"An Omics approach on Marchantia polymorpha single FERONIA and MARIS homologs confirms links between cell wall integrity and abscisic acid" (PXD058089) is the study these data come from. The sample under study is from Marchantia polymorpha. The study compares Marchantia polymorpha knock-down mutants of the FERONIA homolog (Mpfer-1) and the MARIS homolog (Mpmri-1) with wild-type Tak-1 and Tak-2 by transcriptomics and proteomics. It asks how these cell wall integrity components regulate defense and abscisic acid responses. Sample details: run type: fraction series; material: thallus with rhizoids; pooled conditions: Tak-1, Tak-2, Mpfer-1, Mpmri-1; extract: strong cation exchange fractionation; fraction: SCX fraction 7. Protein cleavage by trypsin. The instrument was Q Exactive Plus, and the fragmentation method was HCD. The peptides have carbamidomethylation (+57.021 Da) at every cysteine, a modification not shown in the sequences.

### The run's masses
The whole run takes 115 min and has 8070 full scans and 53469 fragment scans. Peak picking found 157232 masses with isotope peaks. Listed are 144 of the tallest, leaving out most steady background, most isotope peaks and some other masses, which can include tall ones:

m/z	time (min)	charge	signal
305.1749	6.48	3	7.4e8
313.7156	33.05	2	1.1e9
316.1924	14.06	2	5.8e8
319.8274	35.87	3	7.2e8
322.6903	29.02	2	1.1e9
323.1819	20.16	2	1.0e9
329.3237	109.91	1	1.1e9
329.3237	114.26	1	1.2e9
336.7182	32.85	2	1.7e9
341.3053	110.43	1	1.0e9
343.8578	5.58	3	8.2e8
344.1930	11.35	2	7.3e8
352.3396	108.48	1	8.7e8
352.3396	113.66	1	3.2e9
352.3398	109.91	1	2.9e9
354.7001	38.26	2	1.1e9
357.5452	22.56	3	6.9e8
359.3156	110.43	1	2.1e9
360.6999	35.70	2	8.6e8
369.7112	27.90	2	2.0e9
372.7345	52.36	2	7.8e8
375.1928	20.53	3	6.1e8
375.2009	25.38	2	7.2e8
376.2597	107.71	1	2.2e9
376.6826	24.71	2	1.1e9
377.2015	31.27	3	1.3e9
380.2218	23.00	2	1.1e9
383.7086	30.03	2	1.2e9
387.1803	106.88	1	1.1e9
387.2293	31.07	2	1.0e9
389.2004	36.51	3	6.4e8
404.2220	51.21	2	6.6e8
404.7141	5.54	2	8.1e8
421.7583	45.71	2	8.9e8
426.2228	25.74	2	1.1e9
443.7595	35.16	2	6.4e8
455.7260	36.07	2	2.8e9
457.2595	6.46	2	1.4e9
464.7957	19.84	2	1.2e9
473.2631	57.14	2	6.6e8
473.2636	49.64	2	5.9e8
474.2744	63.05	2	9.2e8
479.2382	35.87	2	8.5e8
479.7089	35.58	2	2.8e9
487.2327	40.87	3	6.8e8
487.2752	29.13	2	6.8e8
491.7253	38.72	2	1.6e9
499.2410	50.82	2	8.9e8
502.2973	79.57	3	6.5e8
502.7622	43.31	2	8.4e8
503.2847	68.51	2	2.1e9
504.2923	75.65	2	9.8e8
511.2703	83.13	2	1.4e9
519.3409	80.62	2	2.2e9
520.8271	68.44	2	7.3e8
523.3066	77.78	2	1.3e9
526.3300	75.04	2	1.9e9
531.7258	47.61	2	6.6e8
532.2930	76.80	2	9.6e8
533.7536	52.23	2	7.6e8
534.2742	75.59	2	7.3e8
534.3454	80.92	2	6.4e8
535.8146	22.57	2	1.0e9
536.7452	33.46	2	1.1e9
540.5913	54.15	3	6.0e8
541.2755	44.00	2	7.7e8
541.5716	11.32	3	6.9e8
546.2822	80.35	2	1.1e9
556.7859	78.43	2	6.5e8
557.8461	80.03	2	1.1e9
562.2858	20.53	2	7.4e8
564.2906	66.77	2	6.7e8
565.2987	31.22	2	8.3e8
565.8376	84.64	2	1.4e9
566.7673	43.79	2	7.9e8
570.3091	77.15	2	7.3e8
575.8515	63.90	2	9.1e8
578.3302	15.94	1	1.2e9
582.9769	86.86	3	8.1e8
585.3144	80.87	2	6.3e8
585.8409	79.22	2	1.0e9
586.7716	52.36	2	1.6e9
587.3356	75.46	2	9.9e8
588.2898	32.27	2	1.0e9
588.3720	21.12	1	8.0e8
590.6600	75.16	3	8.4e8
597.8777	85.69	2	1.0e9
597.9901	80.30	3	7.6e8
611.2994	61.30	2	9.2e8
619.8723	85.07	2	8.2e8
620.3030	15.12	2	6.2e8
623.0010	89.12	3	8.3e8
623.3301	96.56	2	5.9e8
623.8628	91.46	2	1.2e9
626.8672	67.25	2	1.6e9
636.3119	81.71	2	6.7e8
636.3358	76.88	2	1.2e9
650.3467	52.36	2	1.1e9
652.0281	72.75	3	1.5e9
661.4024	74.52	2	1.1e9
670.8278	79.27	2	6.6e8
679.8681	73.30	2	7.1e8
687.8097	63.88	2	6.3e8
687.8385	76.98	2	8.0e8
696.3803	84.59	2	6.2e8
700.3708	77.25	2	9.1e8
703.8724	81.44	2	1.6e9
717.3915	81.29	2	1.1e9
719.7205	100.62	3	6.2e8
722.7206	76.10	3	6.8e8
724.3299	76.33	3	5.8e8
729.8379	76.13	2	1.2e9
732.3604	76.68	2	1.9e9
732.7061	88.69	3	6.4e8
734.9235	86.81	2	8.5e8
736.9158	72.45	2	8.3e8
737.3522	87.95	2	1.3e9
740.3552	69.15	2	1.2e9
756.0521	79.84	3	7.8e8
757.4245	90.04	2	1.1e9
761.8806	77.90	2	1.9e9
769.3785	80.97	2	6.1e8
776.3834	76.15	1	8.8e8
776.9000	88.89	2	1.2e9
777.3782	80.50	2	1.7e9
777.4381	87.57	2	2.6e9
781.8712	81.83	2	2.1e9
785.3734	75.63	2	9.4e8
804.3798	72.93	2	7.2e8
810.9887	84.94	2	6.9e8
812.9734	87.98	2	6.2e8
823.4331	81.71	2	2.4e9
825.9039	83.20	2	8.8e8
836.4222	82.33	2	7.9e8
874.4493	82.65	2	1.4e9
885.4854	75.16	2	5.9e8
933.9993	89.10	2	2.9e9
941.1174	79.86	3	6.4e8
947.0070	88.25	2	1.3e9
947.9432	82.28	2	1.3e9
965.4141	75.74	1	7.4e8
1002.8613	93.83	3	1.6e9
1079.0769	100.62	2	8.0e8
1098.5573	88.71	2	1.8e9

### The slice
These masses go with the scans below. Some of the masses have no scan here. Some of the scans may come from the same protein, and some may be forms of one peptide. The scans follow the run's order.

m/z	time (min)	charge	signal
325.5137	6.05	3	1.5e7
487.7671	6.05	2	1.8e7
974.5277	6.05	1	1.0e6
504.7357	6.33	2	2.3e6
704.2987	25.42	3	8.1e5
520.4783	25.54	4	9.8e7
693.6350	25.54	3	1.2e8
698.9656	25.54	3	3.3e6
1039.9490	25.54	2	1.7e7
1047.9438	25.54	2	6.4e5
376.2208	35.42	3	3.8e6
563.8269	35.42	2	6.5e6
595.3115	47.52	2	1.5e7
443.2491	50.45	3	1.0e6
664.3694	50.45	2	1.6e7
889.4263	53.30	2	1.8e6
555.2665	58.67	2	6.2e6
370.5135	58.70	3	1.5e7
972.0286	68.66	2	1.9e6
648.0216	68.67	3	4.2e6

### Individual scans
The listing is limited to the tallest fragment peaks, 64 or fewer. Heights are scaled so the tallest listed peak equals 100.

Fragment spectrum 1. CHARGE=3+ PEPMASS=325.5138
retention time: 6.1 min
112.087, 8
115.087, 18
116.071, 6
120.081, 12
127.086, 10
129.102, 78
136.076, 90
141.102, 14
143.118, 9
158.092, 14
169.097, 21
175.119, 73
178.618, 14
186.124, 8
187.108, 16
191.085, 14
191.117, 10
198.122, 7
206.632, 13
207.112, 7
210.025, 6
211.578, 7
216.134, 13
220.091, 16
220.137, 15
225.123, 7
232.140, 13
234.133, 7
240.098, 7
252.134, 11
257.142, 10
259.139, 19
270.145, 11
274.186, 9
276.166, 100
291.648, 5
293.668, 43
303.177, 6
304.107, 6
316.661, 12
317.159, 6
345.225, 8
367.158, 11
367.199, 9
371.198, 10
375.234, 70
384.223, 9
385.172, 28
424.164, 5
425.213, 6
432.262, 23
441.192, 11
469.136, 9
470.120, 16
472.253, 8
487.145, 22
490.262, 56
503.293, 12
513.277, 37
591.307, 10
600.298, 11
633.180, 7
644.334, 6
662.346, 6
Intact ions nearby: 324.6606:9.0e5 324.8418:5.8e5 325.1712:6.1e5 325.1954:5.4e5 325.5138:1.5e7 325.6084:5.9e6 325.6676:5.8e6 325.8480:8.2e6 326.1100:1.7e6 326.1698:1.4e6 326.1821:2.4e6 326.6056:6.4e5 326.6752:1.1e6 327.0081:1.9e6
Assigned peaks:
175.119: y1 +R
276.166: y2 +T
375.234: y3 +V
490.262: y4 +D
591.307: y5 +T
662.346: y6 +A
216.134: b2 +SK
384.223: b4 +PA
600.298: b6 +TD
158.092: y1-NH3
259.139: y2-NH3
472.253: y4-H2O
644.334: y6-H2O
371.198: y7-H2O²⁺
198.122: b2-H2O
367.199: b4-NH3
234.133: b5-H2O²⁺
291.648: b6-H2O²⁺
252.134: internal-PAT-H2O
270.145: internal-PAT
385.172: internal-PATD
112.087: immonium R-NH3
Best match: SKPATDVTR (confident)
Source protein: phenylalanine--tRNA ligase (AXG93_4225s1420, A0A176WRT3)

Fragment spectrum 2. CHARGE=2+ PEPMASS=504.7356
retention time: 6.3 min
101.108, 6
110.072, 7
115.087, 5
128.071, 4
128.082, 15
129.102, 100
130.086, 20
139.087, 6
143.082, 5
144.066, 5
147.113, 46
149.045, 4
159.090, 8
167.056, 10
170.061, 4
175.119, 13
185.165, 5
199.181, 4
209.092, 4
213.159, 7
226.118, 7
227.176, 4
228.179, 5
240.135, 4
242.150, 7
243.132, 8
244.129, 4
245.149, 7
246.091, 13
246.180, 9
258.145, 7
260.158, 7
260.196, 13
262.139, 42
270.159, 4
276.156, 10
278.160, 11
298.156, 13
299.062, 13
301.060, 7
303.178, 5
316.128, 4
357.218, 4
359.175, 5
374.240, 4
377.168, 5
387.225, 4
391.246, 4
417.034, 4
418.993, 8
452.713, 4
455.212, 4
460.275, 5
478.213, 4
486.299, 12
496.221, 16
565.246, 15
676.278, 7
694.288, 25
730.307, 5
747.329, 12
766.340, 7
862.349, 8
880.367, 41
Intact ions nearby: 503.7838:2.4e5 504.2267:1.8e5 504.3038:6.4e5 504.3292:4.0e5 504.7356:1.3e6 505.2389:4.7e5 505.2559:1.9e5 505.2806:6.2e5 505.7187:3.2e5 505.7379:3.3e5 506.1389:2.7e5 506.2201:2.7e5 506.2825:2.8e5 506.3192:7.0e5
Assigned peaks:
147.113: y1 +K
262.139: y2 +D
377.168: y3 +D
478.213: y4 +T
565.246: y5 +S
694.288: y6 +E
880.367: y7 +W
747.329: b6
862.349: b7 +D
129.102: y1-H2O
130.086: y1-NH3
244.129: y2-H2O
676.278: y6-H2O
298.156: b2-NH3
730.307: b6-NH3
101.108: a1
496.221: precursor-NH3²⁺
316.128: internal-WE
159.090: immonium W
Best match: KWESTDDK (confident)
Source protein: Small ribosomal subunit protein uS5c (AXG93_4346s1010, A0A176WU79)

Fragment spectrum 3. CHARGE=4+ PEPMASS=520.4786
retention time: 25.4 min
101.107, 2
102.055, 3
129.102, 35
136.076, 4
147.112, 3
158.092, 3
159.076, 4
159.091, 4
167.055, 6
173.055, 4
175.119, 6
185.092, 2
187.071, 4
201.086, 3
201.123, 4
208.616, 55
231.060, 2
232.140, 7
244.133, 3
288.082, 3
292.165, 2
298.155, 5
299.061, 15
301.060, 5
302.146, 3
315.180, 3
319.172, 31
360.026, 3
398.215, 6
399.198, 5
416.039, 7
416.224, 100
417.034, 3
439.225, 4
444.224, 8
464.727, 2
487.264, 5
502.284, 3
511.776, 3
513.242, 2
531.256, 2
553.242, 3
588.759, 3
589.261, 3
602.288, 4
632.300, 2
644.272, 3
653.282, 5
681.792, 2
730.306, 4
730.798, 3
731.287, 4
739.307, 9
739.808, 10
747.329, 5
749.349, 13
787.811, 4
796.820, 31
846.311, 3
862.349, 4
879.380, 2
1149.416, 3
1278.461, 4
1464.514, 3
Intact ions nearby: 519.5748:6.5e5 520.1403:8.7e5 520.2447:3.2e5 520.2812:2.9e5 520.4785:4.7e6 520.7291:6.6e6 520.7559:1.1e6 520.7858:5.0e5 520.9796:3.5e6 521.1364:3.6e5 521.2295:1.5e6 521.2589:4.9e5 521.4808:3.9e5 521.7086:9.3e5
Assigned peaks:
175.119: y1 +R
232.140: y2 +G
319.172: y3 +S
416.224: y4 +P
208.616: y4²⁺
487.264: y5 +A
244.133: y5²⁺
602.288: y6 +D
315.180: b2 +KW
158.092: b2²⁺
444.224: b3 +E
531.256: b4 +S
632.300: b5 +T
747.329: b6 +D
862.349: b7 +D
553.242: b9²⁺ +KD
588.759: b10²⁺ +A
653.282: b11²⁺ +E
681.792: b12²⁺ +G
739.307: b13²⁺ +D
796.820: b14²⁺ +D
302.146: y3-NH3
398.215: y4-H2O
399.198: y4-NH3
298.155: b2-NH3
513.242: b4-H2O
730.306: b6-NH3
644.272: b11-H2O²⁺
730.798: b13-NH3²⁺
787.811: b14-H2O²⁺
101.107: a1
159.076: internal-DA-CO
173.055: internal-GD
185.092: internal-PS
187.071: internal-DA
201.086: internal-AE
231.060: internal-DD
288.082: internal-GDD
102.055: immonium E
159.091: immonium W
589.261: b10²⁺ M+1
739.808: b13²⁺ M+1
Best match: KWESTDDKDAEGDDAPSGR (confident)
Source protein: Small ribosomal subunit protein uS5c (AXG93_4346s1010, A0A176WU79)

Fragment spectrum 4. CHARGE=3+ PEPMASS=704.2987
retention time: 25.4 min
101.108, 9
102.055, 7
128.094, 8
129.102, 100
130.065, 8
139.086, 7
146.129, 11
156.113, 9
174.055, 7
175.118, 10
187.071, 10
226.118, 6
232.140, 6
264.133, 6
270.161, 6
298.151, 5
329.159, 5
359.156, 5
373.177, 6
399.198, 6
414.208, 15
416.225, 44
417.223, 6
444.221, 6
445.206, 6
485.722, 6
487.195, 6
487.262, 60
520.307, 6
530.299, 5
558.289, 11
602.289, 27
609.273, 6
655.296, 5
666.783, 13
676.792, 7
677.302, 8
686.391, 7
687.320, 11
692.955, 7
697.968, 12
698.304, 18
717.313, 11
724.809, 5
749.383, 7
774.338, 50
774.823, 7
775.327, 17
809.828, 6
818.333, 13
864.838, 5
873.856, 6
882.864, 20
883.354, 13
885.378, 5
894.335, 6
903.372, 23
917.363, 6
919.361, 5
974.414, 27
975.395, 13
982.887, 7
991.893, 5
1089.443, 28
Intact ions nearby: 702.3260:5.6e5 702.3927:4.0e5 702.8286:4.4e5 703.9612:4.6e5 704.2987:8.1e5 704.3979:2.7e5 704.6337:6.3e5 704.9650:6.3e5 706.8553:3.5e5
Against scan 3, this peptide measures about 31.99 Da heavier. Recurring here: that scan's y1, y2, y4, y5 and y6. Moved by the same mass: scan 3's b7 to 894.335.
Assigned peaks:
175.118: y1 +R
232.140: y2 +G
416.225: y4 +PS
487.262: y5 +A
602.289: y6 +D
717.313: y7 +D
359.156: y7²⁺
774.338: y8 +G
903.372: y9 +E
974.414: y10 +A
1089.443: y11 +D
609.273: y12²⁺ +K
666.783: y13²⁺ +D
774.823: y15²⁺ +TD
818.333: y16²⁺ +S
882.864: y17²⁺ +E
991.893: y18²⁺ +W[Dioxidation]
894.335: b7
399.198: y4-NH3
885.378: y9-H2O
809.828: y16-NH3²⁺
873.856: y17-H2O²⁺
982.887: y18-H2O²⁺
329.159: b2-H2O
101.108: a1
698.304: precursor-H2O³⁺
187.071: internal-DA
102.055: immonium E
Best match: KW[Dioxidation]ESTDDKDAEGDDAPSGR (probable)
Source protein: Small ribosomal subunit protein uS5c (AXG93_4346s1010, A0A176WU79)

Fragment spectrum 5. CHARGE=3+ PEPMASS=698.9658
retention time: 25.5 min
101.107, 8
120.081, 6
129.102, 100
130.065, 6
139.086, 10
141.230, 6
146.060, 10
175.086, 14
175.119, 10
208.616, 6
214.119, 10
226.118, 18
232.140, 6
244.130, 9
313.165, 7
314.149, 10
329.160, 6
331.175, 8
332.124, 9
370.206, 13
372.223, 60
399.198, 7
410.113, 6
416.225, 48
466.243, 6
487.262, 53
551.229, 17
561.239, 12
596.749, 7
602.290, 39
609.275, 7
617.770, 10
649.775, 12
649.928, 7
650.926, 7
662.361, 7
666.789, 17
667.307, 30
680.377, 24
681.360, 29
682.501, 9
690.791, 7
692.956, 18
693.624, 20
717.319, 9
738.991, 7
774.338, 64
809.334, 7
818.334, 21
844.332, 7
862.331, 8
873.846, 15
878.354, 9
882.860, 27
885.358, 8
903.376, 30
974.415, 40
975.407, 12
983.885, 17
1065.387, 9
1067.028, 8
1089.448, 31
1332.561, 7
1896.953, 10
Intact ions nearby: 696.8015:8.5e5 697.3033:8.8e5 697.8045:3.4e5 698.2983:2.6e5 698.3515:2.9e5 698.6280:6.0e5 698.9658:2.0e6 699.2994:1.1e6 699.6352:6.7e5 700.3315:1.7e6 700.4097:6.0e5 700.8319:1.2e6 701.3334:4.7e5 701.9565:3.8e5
Relative to scan 3, the neutral mass is about 15.99 Da heavier. Shared peaks include that scan's y1, y2, y4, y4²⁺, y5, y5²⁺ and y6. Moved by the same mass, divided by the ion's charge: that scan's b2 to 331.175, b7 to 878.354, b9²⁺ to 561.239, b10²⁺ to 596.749.
Assigned peaks:
175.119: y1 +R
232.140: y2 +G
416.225: y4 +PS
208.616: y4²⁺
487.262: y5 +A
244.130: y5²⁺
602.290: y6 +D
717.319: y7 +D
774.338: y8 +G
903.376: y9 +E
974.415: y10 +A
1089.448: y11 +D
609.275: y12²⁺ +K
1332.561: y13 +D
666.789: y13²⁺
818.334: y16²⁺ +STD
882.860: y17²⁺ +E
983.885: y18²⁺ +W[Oxidation]
331.175: b2 +KW[Oxidation]
878.354: b7
561.239: b9²⁺ +KD
596.749: b10²⁺ +A
399.198: y4-NH3
885.358: y9-H2O
809.334: y16-H2O²⁺
873.846: y17-H2O²⁺
313.165: b2-H2O
314.149: b2-NH3
101.107: a1
692.956: precursor-H2O³⁺
332.124: internal-W[Oxidation]E
Best match: KW[Oxidation]ESTDDKDAEGDDAPSGR (probable)
Source protein: Small ribosomal subunit protein uS5c (AXG93_4346s1010, A0A176WU79)

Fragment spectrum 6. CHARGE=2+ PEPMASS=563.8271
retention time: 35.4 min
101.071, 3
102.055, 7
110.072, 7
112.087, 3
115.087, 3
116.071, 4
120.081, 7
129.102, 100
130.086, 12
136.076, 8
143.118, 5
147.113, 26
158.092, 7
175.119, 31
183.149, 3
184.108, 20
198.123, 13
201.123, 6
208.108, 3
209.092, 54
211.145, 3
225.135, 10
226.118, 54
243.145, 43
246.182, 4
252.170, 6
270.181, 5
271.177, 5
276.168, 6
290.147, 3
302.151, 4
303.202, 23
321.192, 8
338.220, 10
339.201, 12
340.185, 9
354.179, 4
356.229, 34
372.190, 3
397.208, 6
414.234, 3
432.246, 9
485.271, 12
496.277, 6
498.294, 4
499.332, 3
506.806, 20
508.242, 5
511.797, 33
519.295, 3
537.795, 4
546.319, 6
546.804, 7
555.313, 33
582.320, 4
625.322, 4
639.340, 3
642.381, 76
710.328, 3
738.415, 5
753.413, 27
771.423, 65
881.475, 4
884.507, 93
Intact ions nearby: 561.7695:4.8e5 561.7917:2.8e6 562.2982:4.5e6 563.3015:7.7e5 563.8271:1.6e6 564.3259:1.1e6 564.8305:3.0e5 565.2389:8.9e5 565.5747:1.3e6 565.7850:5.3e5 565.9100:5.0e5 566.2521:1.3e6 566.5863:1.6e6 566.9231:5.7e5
Assigned peaks:
147.113: y1 +K
246.182: y2 +V
303.202: y3 +G
432.246: y4 +E
642.381: y6 +PL
771.423: y7 +E
884.507: y8 +I
506.806: y9²⁺ +K
243.145: b2 +NK
356.229: b3 +I
485.271: b4 +E
582.320: b5 +P
881.475: b8 +LEG
129.102: y1-H2O
130.086: y1-NH3
414.234: y4-H2O
753.413: y7-H2O
498.294: y9-NH3²⁺
225.135: b2-H2O
226.118: b2-NH3
338.220: b3-H2O
339.201: b3-NH3
555.313: precursor-NH3²⁺
183.149: internal-PL-CO
211.145: internal-PL
340.185: internal-IEP
397.208: internal-PLEG
496.277: internal-PLEGV
102.055: immonium E
Best match: NKIEPLEGVK (confident)
Source protein: Superoxide dismutase copper chaperone (AXG93_1670s1050, A0A176WEE0)

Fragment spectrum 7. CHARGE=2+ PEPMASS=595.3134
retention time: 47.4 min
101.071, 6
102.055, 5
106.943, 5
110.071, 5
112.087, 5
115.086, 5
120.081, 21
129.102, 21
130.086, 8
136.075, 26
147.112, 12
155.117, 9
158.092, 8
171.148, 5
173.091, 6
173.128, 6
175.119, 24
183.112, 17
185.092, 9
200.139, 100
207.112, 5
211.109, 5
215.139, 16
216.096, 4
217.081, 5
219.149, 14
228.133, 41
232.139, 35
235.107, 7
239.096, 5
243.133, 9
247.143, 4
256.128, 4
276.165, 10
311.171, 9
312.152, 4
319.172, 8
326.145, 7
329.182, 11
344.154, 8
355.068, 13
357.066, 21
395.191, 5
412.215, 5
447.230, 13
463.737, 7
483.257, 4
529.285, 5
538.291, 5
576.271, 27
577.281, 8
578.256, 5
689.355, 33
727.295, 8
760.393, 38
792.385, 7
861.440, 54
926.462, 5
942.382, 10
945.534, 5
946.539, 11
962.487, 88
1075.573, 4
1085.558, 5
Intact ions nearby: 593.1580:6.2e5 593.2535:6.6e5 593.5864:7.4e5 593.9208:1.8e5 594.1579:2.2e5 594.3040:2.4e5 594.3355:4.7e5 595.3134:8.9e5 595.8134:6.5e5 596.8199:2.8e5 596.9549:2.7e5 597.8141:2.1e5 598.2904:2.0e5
Assigned peaks:
175.119: y1 +R
232.139: y2 +G
319.172: y3 +S
447.230: y4 +Q
576.271: y5 +E
689.355: y6 +I
760.393: y7 +A
861.440: y8 +T
962.487: y9 +T
1075.573: y10 +L
538.291: y10²⁺
228.133: b2 +NL
329.182: b3 +T
158.092: y1-NH3
529.285: y10-H2O²⁺
211.109: b2-NH3
311.171: b3-H2O
312.152: b3-NH3
412.215: b4-H2O
483.257: b5-H2O
200.139: a2
173.091: internal-TA
215.139: internal-LT
216.096: internal-QS
243.133: internal-IE
101.071: immonium Q
102.055: immonium E
112.087: immonium R-NH3
Best match: NLTTAIEQSGR (confident)
Source protein: Superoxide dismutase copper chaperone (AXG93_1670s1050, A0A176WEE0)

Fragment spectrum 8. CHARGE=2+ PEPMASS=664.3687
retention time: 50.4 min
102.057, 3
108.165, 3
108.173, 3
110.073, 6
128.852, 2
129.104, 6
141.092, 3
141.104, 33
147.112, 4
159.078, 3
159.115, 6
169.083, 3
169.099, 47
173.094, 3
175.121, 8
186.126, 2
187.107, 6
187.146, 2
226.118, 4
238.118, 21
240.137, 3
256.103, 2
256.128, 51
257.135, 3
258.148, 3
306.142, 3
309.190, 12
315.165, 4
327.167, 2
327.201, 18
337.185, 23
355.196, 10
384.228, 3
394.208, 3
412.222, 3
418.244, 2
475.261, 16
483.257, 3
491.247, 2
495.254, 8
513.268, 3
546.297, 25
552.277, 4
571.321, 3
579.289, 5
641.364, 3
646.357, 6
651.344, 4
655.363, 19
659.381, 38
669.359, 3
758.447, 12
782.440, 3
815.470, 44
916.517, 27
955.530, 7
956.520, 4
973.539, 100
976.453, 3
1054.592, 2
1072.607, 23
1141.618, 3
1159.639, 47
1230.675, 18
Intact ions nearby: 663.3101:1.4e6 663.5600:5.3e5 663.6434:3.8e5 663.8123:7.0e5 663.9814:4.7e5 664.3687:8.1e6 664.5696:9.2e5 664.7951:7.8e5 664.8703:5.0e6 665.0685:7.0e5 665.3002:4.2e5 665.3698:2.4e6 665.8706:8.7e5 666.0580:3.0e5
Assigned peaks:
175.121: y1 +R
475.261: y5
546.297: y6 +A
659.381: y7 +I
758.447: y8 +V
815.470: y9 +G
916.517: y10 +T
973.539: y11 +G
1072.607: y12 +V
1159.639: y13 +S
1230.675: y14 +A
169.099: b2 +PA
256.128: b3 +S
355.196: b4 +V
412.222: b5 +G
513.268: b6 +T
669.359: b8 +GV
782.440: b9 +I
641.364: y7-H2O
955.530: y11-H2O
956.520: y11-NH3
1054.592: y12-H2O
1141.618: y13-H2O
571.321: y13-H2O²⁺
238.118: b3-H2O
337.185: b4-H2O
394.208: b5-H2O
495.254: b6-H2O
552.277: b7-H2O
651.344: b8-H2O
141.104: a2
327.201: a4
655.363: precursor-H2O²⁺
187.107: internal-SV
315.165: internal-ASVG
Best match: PASVGTGVIAGGSVR (confident)
Source protein: Small ribosomal subunit protein uS5c (AXG93_4346s1010, A0A176WU79)

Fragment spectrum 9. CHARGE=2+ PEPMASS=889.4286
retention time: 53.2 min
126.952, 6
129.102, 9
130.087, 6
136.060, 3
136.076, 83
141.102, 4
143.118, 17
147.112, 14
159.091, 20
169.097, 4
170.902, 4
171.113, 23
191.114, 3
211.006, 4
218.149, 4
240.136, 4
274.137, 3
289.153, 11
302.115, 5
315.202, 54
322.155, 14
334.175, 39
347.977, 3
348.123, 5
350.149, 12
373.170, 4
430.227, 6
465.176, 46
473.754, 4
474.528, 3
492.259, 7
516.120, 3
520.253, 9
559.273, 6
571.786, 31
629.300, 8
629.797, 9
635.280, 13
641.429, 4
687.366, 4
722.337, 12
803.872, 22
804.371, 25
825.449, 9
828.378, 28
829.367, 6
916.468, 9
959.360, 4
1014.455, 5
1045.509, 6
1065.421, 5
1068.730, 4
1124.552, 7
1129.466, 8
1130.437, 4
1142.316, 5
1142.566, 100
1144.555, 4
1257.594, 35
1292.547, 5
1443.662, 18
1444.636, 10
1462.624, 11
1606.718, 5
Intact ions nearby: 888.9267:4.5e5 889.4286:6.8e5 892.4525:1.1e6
Assigned peaks: nothing assigned
Best match: unidentified

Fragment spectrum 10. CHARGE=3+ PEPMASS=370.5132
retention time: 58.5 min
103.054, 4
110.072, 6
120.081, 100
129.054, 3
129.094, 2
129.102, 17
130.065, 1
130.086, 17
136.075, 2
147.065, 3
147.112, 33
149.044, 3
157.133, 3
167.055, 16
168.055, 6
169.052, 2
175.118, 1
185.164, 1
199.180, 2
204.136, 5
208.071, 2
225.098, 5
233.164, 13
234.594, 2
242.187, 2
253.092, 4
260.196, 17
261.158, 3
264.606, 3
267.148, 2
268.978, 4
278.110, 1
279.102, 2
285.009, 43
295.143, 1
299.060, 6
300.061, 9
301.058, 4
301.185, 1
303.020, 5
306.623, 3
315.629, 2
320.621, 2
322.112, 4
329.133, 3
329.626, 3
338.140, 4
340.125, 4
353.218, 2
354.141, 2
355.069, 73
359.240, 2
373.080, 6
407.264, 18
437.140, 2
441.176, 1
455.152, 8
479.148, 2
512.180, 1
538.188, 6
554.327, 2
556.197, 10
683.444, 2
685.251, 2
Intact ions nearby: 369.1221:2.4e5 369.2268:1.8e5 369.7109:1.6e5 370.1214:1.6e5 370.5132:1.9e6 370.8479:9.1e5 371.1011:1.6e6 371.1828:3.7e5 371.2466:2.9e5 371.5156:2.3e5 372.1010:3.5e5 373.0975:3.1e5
Assigned peaks:
147.112: y1 +K
260.196: y2 +L
407.264: y3 +F
204.136: y3²⁺
554.327: y4 +F
340.125: b3 +DSH
455.152: b4 +D
556.197: b5 +T
129.102: y1-H2O
130.086: y1-NH3
242.187: y2-H2O
322.112: b3-H2O
437.140: b4-H2O
538.188: b5-H2O
685.251: b6-H2O
225.098: internal-SH
233.164: internal-FL-CO
253.092: internal-HD
261.158: internal-FL
267.148: internal-FF-CO
295.143: internal-FF
354.141: internal-HDT
110.072: immonium H
120.081: immonium F
Best match: DSHDTFFLK (confident)
Source protein: phenylalanine--tRNA ligase (AXG93_4225s1420, A0A176WRT3)

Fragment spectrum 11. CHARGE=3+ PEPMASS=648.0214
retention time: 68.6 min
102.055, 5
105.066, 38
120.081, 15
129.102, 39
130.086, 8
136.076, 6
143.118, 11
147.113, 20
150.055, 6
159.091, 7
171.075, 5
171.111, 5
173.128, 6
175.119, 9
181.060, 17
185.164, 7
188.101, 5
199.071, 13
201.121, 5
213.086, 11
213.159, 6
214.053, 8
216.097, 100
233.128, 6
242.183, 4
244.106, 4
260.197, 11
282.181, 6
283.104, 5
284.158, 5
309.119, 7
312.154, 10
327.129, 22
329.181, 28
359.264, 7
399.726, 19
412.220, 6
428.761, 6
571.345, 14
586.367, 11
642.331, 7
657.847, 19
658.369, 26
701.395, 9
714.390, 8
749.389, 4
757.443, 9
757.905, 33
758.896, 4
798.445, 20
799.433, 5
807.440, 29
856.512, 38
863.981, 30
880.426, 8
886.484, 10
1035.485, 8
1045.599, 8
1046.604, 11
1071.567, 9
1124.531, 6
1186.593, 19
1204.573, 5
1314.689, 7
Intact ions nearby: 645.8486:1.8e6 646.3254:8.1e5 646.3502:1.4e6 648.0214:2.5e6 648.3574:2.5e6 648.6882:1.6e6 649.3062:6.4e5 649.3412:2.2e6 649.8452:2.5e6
Assigned peaks:
147.113: y1 +K
260.197: y2 +I
359.264: y3 +V
571.345: y5 +PD
658.369: y6 +S
757.443: y7 +V
886.484: y8 +E
1071.567: y10 +GQ
1186.593: y11 +D
1314.689: y12 +K
657.847: y12²⁺
714.390: y13²⁺ +I
757.905: y14²⁺ +S
807.440: y15²⁺ +V
863.981: y16²⁺ +L
216.097: b2 +SQ
329.181: b3 +L
129.102: y1-H2O
130.086: y1-NH3
749.389: y14-NH3²⁺
199.071: b2-NH3
312.154: b3-NH3
188.101: a2
173.128: internal-SI-CO
185.164: internal-LV-CO
201.121: internal-SI
213.086: internal-PD
213.159: internal-LV
284.158: internal-VSP
102.055: immonium E
Best match: SQLVSIKDGQEVSPDVIK (confident)
Source protein: phenylalanine--tRNA ligase (AXG93_4225s1420, A0A176WRT3)

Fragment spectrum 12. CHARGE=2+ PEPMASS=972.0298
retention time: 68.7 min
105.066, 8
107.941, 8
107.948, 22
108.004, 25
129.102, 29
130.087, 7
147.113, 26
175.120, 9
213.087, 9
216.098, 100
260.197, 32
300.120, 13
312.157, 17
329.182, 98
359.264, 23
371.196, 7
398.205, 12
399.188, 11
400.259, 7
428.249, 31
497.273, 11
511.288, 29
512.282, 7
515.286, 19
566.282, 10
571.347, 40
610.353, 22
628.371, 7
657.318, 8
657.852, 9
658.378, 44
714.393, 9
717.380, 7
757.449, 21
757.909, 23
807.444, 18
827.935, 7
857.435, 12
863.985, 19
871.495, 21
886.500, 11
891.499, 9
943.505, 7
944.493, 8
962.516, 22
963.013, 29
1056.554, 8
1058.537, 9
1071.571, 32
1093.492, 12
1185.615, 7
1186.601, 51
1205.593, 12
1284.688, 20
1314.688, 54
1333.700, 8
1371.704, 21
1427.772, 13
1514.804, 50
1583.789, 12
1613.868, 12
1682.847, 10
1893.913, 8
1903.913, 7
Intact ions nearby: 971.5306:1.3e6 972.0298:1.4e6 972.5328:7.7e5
Assigned peaks:
147.113: y1 +K
260.197: y2 +I
359.264: y3 +V
571.347: y5 +PD
658.378: y6 +S
757.449: y7 +V
886.500: y8 +E
1071.571: y10 +GQ
1186.601: y11 +D
1314.688: y12 +K
657.852: y12²⁺
1427.772: y13 +I
714.393: y13²⁺
1514.804: y14 +S
757.909: y14²⁺
1613.868: y15 +V
807.444: y15²⁺
863.985: y16²⁺ +L
216.098: b2 +SQ
329.182: b3 +L
428.249: b4 +V
515.286: b5 +S
628.371: b6 +I
871.495: b8 +KD
1056.554: b10 +GQ
1185.615: b11 +E
1284.688: b12 +V
1371.704: b13 +S
1583.789: b15 +PD
1682.847: b16 +V
129.102: y1-H2O
130.087: y1-NH3
312.157: b3-NH3
497.273: b5-H2O
610.353: b6-H2O
400.259: a4
962.516: precursor-H2O²⁺
963.013: precursor-NH3²⁺
213.087: internal-PD
300.120: internal-SPD
399.188: internal-VSPD
Best match: SQLVSIKDGQEVSPDVIK as its M+1 isotope (confident)
Source protein: phenylalanine--tRNA ligase (AXG93_4225s1420, A0A176WRT3)

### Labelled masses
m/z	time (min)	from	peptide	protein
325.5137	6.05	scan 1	SKPATDVTR	phenylalanine--tRNA ligase (A0A176WRT3)
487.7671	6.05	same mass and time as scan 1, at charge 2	SKPATDVTR	phenylalanine--tRNA ligase (A0A176WRT3)
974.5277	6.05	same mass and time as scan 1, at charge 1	SKPATDVTR	phenylalanine--tRNA ligase (A0A176WRT3)
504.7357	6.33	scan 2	KWESTDDK	Small ribosomal subunit protein uS5c (A0A176WU79)
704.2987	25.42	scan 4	KW[Dioxidation]ESTDDKDAEGDDAPSGR	Small ribosomal subunit protein uS5c (A0A176WU79)
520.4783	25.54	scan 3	KWESTDDKDAEGDDAPSGR	Small ribosomal subunit protein uS5c (A0A176WU79)
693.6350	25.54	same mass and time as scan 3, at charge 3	KWESTDDKDAEGDDAPSGR	Small ribosomal subunit protein uS5c (A0A176WU79)
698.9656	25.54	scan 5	KW[Oxidation]ESTDDKDAEGDDAPSGR	Small ribosomal subunit protein uS5c (A0A176WU79)
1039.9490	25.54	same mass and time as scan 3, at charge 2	KWESTDDKDAEGDDAPSGR	Small ribosomal subunit protein uS5c (A0A176WU79)
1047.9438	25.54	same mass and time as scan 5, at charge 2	KW[Oxidation]ESTDDKDAEGDDAPSGR	Small ribosomal subunit protein uS5c (A0A176WU79)
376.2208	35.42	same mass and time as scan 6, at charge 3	NKIEPLEGVK	Superoxide dismutase copper chaperone (A0A176WEE0)
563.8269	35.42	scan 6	NKIEPLEGVK	Superoxide dismutase copper chaperone (A0A176WEE0)
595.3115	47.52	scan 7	NLTTAIEQSGR	Superoxide dismutase copper chaperone (A0A176WEE0)
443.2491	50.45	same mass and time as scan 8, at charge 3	PASVGTGVIAGGSVR	Small ribosomal subunit protein uS5c (A0A176WU79)
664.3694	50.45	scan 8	PASVGTGVIAGGSVR	Small ribosomal subunit protein uS5c (A0A176WU79)
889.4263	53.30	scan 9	no label	-
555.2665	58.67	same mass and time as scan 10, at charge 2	DSHDTFFLK	phenylalanine--tRNA ligase (A0A176WRT3)
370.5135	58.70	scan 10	DSHDTFFLK	phenylalanine--tRNA ligase (A0A176WRT3)
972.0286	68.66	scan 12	SQLVSIKDGQEVSPDVIK as its M+1 isotope	phenylalanine--tRNA ligase (A0A176WRT3)
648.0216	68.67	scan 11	SQLVSIKDGQEVSPDVIK	phenylalanine--tRNA ligase (A0A176WRT3)

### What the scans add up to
- Scans 1, 10, 11 and 12: 3 peptides of phenylalanine--tRNA ligase (AXG93_4225s1420, A0A176WRT3). These scans cover residues 206-223, 252-260 and 338-346 of its 562 residues.
- Scans 2, 3, 4, 5 and 8: 3 peptides of Small ribosomal subunit protein uS5c (AXG93_4346s1010, A0A176WU79). These scans cover residues 110-128 and 243-257 of its 311 residues.
- Scans 6 and 7: 2 peptides of Superoxide dismutase copper chaperone (AXG93_1670s1050, A0A176WEE0). These scans cover residues 176-185 and 206-216 of its 390 residues.